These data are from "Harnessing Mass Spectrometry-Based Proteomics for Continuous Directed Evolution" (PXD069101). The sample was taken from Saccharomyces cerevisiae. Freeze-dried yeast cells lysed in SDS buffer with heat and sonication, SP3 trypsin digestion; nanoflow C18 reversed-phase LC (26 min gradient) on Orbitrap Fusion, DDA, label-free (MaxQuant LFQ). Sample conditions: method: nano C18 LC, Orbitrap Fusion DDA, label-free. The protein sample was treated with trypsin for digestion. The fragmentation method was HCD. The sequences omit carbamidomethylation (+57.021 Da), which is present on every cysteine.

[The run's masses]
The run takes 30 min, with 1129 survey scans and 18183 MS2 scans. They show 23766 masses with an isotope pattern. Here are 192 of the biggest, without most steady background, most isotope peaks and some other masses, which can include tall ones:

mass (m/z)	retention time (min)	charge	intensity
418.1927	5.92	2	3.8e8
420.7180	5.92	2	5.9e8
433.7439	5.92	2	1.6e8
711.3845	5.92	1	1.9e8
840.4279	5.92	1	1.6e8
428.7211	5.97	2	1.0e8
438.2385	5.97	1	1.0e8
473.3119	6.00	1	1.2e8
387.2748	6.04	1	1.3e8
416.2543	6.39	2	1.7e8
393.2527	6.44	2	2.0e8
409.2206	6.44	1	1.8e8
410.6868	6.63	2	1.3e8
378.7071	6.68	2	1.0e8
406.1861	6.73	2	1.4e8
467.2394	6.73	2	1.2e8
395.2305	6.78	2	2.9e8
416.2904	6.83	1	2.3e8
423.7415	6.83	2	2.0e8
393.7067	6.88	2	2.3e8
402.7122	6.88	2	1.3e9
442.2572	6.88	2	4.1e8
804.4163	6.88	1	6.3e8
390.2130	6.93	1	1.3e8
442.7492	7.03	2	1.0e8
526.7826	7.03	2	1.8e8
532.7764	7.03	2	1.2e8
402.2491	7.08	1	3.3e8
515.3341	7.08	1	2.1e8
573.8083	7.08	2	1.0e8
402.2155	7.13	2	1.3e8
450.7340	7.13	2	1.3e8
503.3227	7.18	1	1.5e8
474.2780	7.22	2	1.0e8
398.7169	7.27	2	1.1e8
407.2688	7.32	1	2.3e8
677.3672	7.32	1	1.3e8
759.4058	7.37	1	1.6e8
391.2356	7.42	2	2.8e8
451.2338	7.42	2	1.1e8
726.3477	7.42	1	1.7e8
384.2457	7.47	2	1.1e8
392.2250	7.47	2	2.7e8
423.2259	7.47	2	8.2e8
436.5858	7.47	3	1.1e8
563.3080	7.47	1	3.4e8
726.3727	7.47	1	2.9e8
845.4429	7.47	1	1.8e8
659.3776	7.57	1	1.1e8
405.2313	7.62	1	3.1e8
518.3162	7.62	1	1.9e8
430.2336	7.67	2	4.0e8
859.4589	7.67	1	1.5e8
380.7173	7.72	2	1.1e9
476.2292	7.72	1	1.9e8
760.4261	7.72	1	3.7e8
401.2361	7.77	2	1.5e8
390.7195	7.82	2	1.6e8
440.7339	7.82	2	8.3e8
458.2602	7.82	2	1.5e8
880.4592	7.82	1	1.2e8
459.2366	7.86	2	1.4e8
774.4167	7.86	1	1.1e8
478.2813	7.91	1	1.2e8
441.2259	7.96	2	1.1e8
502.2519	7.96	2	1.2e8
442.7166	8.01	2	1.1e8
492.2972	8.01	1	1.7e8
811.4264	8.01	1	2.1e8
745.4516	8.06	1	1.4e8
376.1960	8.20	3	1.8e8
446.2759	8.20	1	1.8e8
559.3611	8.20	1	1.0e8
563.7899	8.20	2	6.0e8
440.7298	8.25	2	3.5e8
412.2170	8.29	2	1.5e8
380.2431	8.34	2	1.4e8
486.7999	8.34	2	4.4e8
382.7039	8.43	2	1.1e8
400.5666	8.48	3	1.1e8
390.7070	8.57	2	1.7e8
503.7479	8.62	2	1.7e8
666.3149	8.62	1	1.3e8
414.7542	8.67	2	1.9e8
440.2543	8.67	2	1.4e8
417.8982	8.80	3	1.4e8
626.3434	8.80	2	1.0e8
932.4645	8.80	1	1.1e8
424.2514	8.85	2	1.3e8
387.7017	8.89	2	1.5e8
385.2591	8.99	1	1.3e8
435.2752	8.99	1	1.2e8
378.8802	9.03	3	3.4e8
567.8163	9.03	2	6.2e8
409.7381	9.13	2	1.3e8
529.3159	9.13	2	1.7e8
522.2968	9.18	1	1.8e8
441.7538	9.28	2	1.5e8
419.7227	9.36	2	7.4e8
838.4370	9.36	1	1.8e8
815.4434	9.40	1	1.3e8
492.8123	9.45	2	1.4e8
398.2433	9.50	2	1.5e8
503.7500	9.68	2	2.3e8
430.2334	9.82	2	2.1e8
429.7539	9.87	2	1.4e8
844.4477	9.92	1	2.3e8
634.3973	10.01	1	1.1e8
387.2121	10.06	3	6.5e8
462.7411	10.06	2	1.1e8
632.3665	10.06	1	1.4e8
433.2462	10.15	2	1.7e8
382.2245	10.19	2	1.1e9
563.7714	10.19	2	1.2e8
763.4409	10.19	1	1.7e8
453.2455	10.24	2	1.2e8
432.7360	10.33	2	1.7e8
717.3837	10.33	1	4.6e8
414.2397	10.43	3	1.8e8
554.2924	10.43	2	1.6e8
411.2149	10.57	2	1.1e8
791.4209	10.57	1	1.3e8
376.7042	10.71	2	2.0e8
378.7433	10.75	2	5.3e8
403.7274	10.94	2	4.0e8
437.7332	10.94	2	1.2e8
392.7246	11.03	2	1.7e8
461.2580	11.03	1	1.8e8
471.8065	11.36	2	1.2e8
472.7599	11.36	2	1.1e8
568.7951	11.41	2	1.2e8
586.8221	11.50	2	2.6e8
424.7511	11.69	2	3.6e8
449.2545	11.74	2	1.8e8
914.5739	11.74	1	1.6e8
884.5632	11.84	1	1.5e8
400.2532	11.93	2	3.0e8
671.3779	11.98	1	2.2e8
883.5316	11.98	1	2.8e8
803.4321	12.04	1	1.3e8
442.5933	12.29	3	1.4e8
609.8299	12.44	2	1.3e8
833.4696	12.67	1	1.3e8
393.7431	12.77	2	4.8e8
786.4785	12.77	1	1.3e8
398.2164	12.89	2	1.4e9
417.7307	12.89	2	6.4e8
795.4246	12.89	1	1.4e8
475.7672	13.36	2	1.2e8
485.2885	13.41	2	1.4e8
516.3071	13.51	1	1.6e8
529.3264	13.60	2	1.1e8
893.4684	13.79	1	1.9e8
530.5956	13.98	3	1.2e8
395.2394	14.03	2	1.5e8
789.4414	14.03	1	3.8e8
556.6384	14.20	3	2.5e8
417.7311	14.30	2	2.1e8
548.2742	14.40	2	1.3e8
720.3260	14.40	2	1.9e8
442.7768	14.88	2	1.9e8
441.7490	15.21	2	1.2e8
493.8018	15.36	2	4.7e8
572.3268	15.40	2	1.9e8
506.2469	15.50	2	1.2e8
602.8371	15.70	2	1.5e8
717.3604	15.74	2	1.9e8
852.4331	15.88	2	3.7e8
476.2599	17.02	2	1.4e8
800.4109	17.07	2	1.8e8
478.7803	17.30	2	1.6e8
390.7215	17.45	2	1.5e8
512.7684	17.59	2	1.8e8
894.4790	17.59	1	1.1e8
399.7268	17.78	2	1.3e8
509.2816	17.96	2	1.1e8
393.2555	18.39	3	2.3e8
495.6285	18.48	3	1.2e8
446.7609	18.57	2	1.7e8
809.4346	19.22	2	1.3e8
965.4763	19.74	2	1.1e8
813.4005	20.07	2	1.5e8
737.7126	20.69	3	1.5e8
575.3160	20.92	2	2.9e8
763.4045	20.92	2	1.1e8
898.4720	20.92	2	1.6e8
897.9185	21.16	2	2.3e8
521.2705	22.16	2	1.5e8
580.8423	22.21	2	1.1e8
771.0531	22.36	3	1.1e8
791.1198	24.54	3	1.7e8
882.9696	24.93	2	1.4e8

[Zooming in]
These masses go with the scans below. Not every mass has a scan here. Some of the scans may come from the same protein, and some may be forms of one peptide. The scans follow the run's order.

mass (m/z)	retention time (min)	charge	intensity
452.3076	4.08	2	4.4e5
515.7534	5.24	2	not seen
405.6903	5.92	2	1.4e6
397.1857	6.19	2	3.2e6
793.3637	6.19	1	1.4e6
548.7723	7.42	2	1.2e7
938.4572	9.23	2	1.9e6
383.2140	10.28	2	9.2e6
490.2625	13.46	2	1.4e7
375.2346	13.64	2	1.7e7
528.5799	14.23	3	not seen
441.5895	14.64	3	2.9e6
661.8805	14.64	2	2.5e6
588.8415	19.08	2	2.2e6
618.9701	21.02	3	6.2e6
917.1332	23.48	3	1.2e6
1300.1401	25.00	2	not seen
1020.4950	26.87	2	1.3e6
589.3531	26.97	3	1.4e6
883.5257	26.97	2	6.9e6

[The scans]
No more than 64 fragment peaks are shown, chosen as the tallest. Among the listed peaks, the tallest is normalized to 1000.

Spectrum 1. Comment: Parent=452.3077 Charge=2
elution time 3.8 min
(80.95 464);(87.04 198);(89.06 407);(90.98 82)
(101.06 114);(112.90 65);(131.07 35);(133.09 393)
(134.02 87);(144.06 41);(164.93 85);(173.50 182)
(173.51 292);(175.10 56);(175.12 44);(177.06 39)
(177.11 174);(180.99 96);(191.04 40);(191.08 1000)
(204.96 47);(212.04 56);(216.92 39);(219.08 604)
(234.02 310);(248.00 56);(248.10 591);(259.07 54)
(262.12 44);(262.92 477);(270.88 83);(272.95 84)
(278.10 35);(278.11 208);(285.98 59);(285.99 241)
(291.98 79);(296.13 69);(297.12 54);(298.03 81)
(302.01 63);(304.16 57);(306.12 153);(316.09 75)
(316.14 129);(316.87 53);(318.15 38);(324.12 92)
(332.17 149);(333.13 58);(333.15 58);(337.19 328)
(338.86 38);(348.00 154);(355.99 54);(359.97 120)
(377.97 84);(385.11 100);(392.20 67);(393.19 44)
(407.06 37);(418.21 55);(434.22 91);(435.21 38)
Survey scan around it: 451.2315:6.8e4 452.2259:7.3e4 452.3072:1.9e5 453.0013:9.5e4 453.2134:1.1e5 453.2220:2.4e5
Call: none found

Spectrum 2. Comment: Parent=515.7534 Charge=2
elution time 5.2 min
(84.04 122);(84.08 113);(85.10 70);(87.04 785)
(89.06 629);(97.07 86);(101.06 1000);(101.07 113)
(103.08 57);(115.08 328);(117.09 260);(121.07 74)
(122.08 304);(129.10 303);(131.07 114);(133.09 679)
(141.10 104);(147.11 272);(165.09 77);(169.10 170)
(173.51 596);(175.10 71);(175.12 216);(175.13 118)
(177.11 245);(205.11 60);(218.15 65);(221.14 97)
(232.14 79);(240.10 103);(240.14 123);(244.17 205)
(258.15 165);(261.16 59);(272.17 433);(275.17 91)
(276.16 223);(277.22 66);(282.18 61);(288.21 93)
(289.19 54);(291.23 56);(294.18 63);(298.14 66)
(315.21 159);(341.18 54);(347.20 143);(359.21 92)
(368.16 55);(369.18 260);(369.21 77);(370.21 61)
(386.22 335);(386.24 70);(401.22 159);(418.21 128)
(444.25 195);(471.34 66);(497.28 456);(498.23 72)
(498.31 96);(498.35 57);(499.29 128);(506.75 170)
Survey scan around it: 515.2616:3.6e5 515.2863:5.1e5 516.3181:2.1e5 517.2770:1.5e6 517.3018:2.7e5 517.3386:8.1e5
Call: QQQEQQNK (90%)
Protein: tRNA-aminoacylation cofactor ARC1 (ARC1, P46672)
Interpreted peaks: y1 at 147.11, y2 at 261.16, y1-H2O at 129.10, b2-NH3 at 240.10, b3-NH3 at 368.16, a1 at 101.07, precursor-H2O^2+ at 506.75, Imm-E-H2O at 84.04, Imm-K-NH3 at 84.08

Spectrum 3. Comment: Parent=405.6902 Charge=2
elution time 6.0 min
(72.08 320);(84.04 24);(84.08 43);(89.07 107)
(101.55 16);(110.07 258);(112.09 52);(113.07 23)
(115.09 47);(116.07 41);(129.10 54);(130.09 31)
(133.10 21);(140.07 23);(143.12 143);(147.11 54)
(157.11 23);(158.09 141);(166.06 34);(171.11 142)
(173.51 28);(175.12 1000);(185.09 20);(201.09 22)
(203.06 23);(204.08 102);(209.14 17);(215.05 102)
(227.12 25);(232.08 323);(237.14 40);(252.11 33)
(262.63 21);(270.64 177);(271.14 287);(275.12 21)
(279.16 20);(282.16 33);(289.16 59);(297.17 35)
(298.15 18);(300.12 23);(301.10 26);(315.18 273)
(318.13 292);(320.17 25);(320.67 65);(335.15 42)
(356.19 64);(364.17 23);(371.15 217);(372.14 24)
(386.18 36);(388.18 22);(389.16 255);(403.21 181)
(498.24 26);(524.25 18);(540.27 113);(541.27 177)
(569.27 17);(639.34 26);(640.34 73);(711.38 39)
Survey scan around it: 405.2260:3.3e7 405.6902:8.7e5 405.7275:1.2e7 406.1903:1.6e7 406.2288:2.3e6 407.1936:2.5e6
Call: ETSSQMK (65%)
Protein: Methionine aminopeptidase 1 (MAP1, Q01662), if the peptide is right
Interpreted peaks: y1 at 147.11, b3 at 318.13, y1-H2O at 129.10, y1-NH3 at 130.09, b3-H2O at 300.12, Imm-E-H2O at 84.04, Imm-K-NH3 at 84.08

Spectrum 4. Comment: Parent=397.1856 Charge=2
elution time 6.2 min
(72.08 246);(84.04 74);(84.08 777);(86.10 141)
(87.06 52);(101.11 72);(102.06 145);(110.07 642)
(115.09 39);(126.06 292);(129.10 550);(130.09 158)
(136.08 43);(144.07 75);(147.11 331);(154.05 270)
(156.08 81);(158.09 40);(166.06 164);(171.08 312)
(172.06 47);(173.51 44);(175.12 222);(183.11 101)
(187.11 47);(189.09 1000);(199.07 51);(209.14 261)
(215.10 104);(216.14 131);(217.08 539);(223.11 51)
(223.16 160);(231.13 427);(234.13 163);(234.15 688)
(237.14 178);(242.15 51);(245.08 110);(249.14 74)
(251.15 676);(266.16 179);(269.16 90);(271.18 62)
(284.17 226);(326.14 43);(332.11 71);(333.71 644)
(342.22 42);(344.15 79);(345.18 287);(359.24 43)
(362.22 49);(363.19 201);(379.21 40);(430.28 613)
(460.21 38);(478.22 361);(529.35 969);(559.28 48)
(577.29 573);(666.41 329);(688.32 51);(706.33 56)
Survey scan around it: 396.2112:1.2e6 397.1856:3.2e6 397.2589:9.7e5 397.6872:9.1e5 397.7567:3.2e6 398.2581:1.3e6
Call: SEVDESK (99%)
Protein: SEC14 cytosolic factor (SEC14, P24280)
Interpreted peaks: y1 at 147.11, y2 at 234.15, y3 at 363.19, y4 at 478.22, y5 at 577.29, y6 at 706.33, b2 at 217.08, y1-H2O at 129.10, y1-NH3 at 130.09, y2-H2O at 216.14, y3-H2O at 345.18, y4-H2O at 460.21, y5-H2O at 559.28, y6-H2O at 688.32, b2-H2O at 199.07, a2 at 189.09, int. EVD-H2O at 326.14, int. DES at 332.11, int. EVD at 344.15, Imm-V at 72.08, Imm-E-H2O at 84.04, Imm-K-NH3 at 84.08, Imm-K at 101.11, Imm-E at 102.06
Further peaks fit a co-eluting peptide: KHVAALR (2+, m/z 397.76): y1 at 175.12, b2 at 266.16, y3 at 359.24, y4 at 430.28, y5 at 529.35, y6 at 666.41

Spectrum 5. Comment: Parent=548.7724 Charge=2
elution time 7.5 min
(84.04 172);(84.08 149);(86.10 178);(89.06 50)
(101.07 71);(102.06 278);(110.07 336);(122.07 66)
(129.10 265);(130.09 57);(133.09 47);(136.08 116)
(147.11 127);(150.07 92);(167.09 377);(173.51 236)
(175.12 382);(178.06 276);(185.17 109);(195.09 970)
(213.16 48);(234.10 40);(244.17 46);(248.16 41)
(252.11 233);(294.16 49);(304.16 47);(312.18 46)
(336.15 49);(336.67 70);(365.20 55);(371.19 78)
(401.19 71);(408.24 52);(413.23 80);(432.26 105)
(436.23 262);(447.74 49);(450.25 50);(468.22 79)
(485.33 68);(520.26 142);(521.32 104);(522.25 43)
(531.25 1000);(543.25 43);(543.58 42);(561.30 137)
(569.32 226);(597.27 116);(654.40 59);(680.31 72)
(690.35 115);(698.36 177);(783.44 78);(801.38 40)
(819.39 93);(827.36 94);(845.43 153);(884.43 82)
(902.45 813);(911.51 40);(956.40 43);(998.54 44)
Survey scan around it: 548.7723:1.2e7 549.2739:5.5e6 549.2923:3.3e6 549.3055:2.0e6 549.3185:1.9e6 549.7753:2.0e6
Call: GHGFEGVTHR (99%)
Protein: Large ribosomal subunit protein uL3 (RPL3, P14126)
Interpreted peaks: y1 at 175.12, y2 at 312.18, y3 at 413.23, y5 at 569.32, y6 at 698.36, y7 at 845.43, y8 at 902.45, y9^2+ at 520.26, b2 at 195.09, b3 at 252.11, b3-H2O at 234.10, a2 at 167.09, Imm-E-H2O at 84.04, Imm-E at 102.06, Imm-H at 110.07

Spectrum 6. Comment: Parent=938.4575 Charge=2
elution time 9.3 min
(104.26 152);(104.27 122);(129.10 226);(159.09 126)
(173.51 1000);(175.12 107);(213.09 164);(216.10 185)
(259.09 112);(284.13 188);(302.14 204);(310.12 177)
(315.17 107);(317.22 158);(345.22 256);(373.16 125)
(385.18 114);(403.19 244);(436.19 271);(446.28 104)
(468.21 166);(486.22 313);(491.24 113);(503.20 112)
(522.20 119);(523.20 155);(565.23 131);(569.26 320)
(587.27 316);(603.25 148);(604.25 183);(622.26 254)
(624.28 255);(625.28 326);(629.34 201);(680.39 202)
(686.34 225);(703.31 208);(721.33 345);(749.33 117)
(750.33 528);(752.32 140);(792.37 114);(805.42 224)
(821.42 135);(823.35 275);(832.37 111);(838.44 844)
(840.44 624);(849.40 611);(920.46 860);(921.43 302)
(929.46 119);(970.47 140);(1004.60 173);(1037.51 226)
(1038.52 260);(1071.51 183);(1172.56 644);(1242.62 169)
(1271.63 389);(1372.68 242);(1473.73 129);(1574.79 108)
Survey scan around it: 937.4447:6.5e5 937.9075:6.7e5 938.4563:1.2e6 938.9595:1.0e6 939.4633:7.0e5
Call: (ac)-STATTTVTTSDQASHPTK (90%)
Protein: Methionine aminopeptidase 1 (MAP1, Q01662)
Interpreted peaks: y3 at 345.22, y9 at 970.47, y10 at 1071.51, y11 at 1172.56, y12 at 1271.63, y13 at 1372.68, y14 at 1473.73, y15 at 1574.79, b3 at 302.14, b4 at 403.19, y1-H2O at 129.10, b2-H2O at 213.09, b3-H2O at 284.13, b4-H2O at 385.18, b5-H2O at 486.22, b6-H2O at 587.27, b7-H2O at 686.34, precursor-H2O^2+ at 929.46

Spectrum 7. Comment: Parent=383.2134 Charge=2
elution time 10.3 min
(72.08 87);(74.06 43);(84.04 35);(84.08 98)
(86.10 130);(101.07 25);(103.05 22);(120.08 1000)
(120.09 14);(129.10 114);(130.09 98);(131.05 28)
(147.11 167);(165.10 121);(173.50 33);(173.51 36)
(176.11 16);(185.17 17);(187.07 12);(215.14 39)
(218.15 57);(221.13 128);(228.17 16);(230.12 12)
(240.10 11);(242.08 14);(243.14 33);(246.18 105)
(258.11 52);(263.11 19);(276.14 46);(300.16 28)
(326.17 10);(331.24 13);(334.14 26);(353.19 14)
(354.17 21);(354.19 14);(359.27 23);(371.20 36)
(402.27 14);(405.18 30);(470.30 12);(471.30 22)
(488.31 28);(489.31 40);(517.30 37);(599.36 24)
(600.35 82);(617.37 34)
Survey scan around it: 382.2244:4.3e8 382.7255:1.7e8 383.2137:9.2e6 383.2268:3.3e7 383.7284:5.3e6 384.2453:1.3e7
Call: TFDAIAK (95%)
Protein: Glycerol-1-phosphate phosphohydrolase 2 (GPP2, P40106)
Interpreted peaks: y1 at 147.11, y2 at 218.15, y3 at 331.24, y4 at 402.27, y5 at 517.30, y1-H2O at 129.10, y1-NH3 at 130.09, a1 at 74.06, a2 at 221.13, int. DA at 187.07, int. FD at 263.11, int. DAI at 300.16, int. FDA at 334.14, int. DAIA at 371.20, Imm-K-NH3 at 84.08, Imm-L/I at 86.10, Imm-F at 120.08

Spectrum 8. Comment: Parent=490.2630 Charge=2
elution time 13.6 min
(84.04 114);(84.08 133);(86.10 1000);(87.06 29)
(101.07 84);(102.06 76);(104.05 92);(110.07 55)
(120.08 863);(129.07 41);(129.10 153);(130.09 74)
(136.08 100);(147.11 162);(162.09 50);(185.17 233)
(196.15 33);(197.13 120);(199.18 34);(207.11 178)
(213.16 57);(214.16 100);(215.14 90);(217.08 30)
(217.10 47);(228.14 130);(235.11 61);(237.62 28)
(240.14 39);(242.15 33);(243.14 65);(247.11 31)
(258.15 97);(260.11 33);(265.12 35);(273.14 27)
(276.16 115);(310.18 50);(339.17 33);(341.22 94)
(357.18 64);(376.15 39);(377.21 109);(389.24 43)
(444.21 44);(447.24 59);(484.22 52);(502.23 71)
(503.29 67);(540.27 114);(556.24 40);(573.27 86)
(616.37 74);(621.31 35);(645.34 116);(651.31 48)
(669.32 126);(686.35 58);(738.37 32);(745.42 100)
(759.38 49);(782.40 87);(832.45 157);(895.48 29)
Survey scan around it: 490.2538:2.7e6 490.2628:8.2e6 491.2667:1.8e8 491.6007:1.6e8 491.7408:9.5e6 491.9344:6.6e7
Call: FSEINIEK (99%)
Protein: Sulfite reductase [NADPH] flavoprotein component (MET10, P39692)
Interpreted peaks: y1 at 147.11, y2 at 276.16, y3 at 389.24, y4 at 503.29, y5 at 616.37, y6 at 745.42, y7 at 832.45, b2 at 235.11, y1-H2O at 129.10, y1-NH3 at 130.09, y2-H2O at 258.15, b2-H2O at 217.10, b5-H2O at 573.27, b6-H2O at 686.35, a2 at 207.11, int. EI-CO at 215.14, int. SE at 217.08, int. IN at 228.14, int. EI at 243.14, int. EIN-H2O at 339.17, int. INI at 341.22, int. EIN at 357.18, int. SEIN at 444.21, Imm-E-H2O at 84.04, Imm-K-NH3 at 84.08, Imm-L/I at 86.10, Imm-N at 87.06, Imm-E at 102.06, Imm-F at 120.08
Further peaks fit a co-eluting peptide: DKGNSALLEYTEK (3+, m/z 489.92): y3 at 377.21, b5 at 502.23, y4 at 540.27, y5 at 669.32, y6 at 782.40, y7 at 895.48

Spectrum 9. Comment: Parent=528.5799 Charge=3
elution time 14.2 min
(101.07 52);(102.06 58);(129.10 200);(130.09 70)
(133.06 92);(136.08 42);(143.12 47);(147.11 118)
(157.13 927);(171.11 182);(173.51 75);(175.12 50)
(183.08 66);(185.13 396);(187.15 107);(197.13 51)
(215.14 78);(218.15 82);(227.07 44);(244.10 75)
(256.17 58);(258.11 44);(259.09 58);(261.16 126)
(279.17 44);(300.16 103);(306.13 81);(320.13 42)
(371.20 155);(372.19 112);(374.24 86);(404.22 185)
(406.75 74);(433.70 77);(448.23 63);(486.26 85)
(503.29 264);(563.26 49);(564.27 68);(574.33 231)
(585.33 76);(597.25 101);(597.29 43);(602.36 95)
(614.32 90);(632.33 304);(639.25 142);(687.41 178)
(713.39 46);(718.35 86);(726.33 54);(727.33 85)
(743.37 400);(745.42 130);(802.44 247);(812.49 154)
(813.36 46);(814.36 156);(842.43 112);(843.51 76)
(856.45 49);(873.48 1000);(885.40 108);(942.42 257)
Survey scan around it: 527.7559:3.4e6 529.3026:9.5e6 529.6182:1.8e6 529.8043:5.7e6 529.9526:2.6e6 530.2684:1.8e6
Call: DDRDHINPDDLMK (90%)
Protein: 26S proteasome subunit RPT4 (RPT4, P53549)
Interpreted peaks: y1 at 147.11, y6 at 718.35, b5 at 639.25, b5^2+ at 320.13, b7^2+ at 433.70, b10^2+ at 597.25, y1-H2O at 129.10, y1-NH3 at 130.09, y12-NH3^2+ at 726.33

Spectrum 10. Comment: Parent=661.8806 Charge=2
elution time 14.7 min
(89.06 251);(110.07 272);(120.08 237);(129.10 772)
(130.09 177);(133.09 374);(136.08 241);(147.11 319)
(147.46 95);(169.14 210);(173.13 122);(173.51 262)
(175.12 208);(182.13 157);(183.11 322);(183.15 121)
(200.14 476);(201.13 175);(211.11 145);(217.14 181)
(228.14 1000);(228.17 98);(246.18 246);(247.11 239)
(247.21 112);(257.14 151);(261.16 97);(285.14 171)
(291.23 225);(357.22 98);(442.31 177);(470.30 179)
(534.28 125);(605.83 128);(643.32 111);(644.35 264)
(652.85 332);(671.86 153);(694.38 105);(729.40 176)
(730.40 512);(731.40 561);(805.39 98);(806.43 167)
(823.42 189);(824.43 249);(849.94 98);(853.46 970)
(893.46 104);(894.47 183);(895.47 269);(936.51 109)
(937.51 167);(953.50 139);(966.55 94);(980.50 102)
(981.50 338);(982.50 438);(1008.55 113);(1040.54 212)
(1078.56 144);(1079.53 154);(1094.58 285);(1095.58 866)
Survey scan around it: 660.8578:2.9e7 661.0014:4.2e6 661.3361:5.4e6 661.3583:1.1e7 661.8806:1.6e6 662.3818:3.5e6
Call: KVEIPLPNEAGR (90%)
Protein: 26S proteasome subunit RPT4 (RPT4, P53549)
Interpreted peaks: y1 at 175.12, y6 at 643.32, y8 at 853.46, y9 at 966.55, y10 at 1095.58, b2 at 228.17, b3 at 357.22, b4 at 470.30, y10-NH3 at 1078.56, a4 at 442.31

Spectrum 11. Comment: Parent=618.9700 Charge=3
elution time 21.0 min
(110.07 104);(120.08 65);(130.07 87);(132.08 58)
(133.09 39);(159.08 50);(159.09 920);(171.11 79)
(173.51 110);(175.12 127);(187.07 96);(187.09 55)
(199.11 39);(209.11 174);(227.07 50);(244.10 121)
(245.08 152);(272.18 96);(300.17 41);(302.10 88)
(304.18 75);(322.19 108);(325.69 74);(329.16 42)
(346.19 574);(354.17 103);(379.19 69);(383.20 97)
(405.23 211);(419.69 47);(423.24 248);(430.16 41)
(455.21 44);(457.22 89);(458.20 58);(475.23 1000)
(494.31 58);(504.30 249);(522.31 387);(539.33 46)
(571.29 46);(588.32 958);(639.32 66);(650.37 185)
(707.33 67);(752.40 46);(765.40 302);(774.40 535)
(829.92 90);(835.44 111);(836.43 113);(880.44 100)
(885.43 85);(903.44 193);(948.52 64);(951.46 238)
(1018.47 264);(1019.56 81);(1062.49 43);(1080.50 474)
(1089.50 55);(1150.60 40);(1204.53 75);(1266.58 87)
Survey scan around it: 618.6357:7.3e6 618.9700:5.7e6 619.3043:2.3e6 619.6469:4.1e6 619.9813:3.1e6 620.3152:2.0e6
Call: no reliable match

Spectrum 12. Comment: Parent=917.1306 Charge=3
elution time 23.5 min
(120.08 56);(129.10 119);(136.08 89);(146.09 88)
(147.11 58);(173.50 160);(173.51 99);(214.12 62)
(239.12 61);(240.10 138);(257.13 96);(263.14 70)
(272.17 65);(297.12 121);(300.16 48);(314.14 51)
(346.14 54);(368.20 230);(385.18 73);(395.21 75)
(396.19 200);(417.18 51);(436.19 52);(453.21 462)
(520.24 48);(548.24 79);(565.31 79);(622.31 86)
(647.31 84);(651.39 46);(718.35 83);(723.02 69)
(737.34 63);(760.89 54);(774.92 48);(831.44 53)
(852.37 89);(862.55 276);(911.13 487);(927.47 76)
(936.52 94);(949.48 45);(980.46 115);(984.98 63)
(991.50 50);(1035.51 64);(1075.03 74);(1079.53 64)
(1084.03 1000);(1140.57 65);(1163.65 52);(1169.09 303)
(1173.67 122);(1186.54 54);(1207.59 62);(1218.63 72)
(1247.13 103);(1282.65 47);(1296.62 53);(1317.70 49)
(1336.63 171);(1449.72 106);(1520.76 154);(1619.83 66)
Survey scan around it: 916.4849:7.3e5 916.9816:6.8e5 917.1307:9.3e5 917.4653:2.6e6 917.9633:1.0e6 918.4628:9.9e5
Call: QQGVGLPTDAYVAIEQVKDDGTSTEK (99%)
Protein: 26S proteasome regulatory subunit RPN8 (RPN8, Q08723)
Interpreted peaks: y1 at 147.11, y6 at 622.31, y7 at 737.34, y8 at 852.37, y9 at 980.46, y10 at 1079.53, y11 at 1207.59, y12 at 1336.63, y13 at 1449.72, y14 at 1520.76, y14^2+ at 760.89, y15 at 1619.83, y17^2+ at 927.47, y18^2+ at 984.98, y19^2+ at 1035.51, y20^2+ at 1084.03, y21^2+ at 1140.57, y22^2+ at 1169.09, y23^2+ at 1218.63, y24^2+ at 1247.13, b2 at 257.13, y1-H2O at 129.10, y20-H2O^2+ at 1075.03, b2-H2O at 239.12, b2-NH3 at 240.10, b3-NH3 at 297.12, b4-H2O at 395.21, b4-NH3 at 396.19, b5-NH3 at 453.21, b6-H2O at 565.31, b10-H2O at 949.48, b13-H2O at 1282.65, precursor-H2O^3+ at 911.13, int. GVG at 214.12, int. YV at 263.14, int. PTD at 314.14, int. PTDA at 385.18, int. PTDAY at 548.24, int. PTDAYV at 647.31, Imm-Y at 136.08

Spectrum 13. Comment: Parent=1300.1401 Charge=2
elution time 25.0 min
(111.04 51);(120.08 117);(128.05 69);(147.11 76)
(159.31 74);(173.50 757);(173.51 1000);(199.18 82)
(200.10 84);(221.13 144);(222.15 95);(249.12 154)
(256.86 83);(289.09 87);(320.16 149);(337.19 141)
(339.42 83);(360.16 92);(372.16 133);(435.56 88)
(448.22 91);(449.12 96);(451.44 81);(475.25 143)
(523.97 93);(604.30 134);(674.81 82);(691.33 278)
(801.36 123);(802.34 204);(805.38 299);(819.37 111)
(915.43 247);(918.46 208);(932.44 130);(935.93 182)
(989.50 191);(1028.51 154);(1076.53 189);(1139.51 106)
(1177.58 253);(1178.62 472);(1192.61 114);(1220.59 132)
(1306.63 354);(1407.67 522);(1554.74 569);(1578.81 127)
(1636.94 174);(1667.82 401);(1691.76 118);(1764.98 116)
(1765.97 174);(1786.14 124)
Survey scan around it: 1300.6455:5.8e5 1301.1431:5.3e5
Call: TFAQENQLLFTETSALNSENVDK (99%)
Protein: GTP-binding protein YPT31/YPT8 (YPT31, P38555)
Interpreted peaks: y1 at 147.11, y4 at 475.25, y5 at 604.30, y6 at 691.33, y7 at 805.38, y8 at 918.46, y9 at 989.50, y10 at 1076.53, y11 at 1177.58, y12 at 1306.63, y13 at 1407.67, y14 at 1554.74, y15 at 1667.82, b2 at 249.12, b3 at 320.16, b4 at 448.22, b7 at 819.37, b10 at 1192.61, b7-H2O at 801.36, b7-NH3 at 802.34, b8-NH3 at 915.43, b9-NH3 at 1028.51, a2 at 221.13, int. AQ at 200.10, int. QEN at 372.16, Imm-F at 120.08

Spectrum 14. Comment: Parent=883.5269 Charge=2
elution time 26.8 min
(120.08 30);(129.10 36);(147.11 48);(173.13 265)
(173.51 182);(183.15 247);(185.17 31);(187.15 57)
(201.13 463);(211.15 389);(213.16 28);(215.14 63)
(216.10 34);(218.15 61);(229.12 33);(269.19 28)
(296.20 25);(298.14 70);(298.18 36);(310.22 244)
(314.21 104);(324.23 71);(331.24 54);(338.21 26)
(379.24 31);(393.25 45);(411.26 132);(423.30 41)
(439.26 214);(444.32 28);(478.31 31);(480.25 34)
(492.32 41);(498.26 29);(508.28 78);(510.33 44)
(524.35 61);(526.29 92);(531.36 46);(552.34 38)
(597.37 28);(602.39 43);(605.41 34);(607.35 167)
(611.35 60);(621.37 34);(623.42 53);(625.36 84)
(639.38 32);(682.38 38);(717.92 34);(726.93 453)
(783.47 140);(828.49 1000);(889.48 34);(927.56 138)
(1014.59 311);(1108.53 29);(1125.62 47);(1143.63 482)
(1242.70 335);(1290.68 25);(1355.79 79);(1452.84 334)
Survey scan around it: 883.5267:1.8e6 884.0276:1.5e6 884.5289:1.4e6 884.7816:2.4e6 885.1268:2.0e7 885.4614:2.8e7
Call: TVLPLVESVPEASILAK (99%)
Protein: Sulfite reductase [NADPH] flavoprotein component (MET10, P39692)
Interpreted peaks: y1 at 147.11, y2 at 218.15, y3 at 331.24, y4 at 444.32, y5 at 531.36, y6 at 602.39, y8 at 828.49, y9 at 927.56, y10 at 1014.59, y11 at 1143.63, y12 at 1242.70, y13 at 1355.79, y14 at 1452.84, y14^2+ at 726.93, y15^2+ at 783.47, b2 at 201.13, b3 at 314.21, b4 at 411.26, b5 at 524.35, b6 at 623.42, y1-H2O at 129.10, y11-H2O at 1125.62, y14-H2O^2+ at 717.92, b3-H2O at 296.20, b4-H2O at 393.25, b6-H2O at 605.41, a2 at 173.13, int. LP-CO at 183.15, int. VL-CO at 185.17, int. LP at 211.15, int. VL at 213.16, int. VE at 229.12, int. PEA at 298.14, int. VLP at 310.22, int. LPL at 324.23, int. VLPL at 423.30, int. PLVE at 439.26, int. PEASI at 498.26, int. PLVES at 526.29, int. PEASIL at 611.35, int. PLVESV at 625.36

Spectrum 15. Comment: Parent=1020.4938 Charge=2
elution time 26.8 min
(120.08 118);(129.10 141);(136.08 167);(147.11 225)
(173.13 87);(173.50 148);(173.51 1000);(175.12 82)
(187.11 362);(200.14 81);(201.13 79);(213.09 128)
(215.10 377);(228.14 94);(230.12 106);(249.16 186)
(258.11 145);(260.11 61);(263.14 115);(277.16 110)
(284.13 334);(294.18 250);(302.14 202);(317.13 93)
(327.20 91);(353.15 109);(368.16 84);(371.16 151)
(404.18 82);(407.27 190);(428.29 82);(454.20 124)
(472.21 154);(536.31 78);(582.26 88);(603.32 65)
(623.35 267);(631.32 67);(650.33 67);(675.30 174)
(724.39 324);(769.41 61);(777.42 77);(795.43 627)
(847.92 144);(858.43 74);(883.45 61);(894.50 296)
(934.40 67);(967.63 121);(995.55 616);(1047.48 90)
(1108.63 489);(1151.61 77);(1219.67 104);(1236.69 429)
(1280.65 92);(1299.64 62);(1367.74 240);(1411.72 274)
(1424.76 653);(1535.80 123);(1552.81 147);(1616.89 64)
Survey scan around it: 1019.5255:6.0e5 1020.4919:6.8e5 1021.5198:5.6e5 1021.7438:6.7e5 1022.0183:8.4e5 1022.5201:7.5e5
Call: none found

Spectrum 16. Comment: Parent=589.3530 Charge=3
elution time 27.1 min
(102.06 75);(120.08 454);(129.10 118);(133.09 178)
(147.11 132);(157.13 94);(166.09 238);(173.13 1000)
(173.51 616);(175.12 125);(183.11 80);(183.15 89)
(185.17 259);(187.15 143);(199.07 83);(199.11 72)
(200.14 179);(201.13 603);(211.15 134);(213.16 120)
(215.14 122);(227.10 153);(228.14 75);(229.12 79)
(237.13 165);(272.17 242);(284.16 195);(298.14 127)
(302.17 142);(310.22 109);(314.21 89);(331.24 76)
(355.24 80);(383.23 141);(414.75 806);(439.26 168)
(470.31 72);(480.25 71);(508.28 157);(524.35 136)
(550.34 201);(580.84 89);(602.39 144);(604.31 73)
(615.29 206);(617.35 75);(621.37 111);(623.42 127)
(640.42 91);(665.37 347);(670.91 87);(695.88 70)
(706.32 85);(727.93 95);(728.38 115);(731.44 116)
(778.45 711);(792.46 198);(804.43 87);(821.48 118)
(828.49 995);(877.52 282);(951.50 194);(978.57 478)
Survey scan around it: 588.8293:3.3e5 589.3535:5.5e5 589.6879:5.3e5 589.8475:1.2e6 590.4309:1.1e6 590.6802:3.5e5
Same neutral mass as scan 14, in a different charge state and at about the same time. Recurring here: scan 14's b2, b3, b5, b6, y1, y3, y6 and y8.
Call: TVLPLVESVPEASILAK (99%)
Protein: Sulfite reductase [NADPH] flavoprotein component (MET10, P39692)
Interpreted peaks: y1 at 147.11, y3 at 331.24, y6 at 602.39, y7 at 731.44, y8 at 828.49, y8^2+ at 414.75, b2 at 201.13, b3 at 314.21, b5 at 524.35, b6 at 623.42, y1-H2O at 129.10, y2-H2O at 200.14, b2-H2O at 183.11, b8-H2O at 821.48, a2 at 173.13, int. SVP at 284.16, int. PEA at 298.14, int. VLP at 310.22, int. PLVE at 439.26, Imm-E at 102.06

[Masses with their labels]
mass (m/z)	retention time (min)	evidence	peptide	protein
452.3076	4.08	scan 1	unlabelled	-
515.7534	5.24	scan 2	QQQEQQNK	ARC1
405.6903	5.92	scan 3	ETSSQMK (uncertain)	MAP1, if the peptide is right
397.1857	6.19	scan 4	SEVDESK	SEC14
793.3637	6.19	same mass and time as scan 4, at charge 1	SEVDESK	SEC14
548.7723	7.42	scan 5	GHGFEGVTHR	RPL3
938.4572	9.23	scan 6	(ac)-STATTTVTTSDQASHPTK	MAP1
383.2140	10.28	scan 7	TFDAIAK	GPP2
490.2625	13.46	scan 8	FSEINIEK	MET10
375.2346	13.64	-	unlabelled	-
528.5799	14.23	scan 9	DDRDHINPDDLMK	RPT4
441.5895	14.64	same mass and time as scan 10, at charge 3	KVEIPLPNEAGR	RPT4
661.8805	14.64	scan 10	KVEIPLPNEAGR	RPT4
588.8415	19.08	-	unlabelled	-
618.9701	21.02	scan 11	unlabelled	-
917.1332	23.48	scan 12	QQGVGLPTDAYVAIEQVKDDGTSTEK	RPN8
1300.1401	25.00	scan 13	TFAQENQLLFTETSALNSENVDK	YPT31
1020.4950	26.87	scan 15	unlabelled	-
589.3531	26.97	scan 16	TVLPLVESVPEASILAK	MET10
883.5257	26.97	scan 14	TVLPLVESVPEASILAK	MET10

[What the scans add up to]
- Scans 8, 14 and 16: 2 peptides of Sulfite reductase [NADPH] flavoprotein component (MET10, P39692). These scans cover residues 196-212 and 579-586 of its 1035 residues.
- Scans 9 and 10: 2 peptides of 26S proteasome subunit RPT4 (RPT4, P53549). These scans cover residues 346-357 and 405-417 of its 437 residues.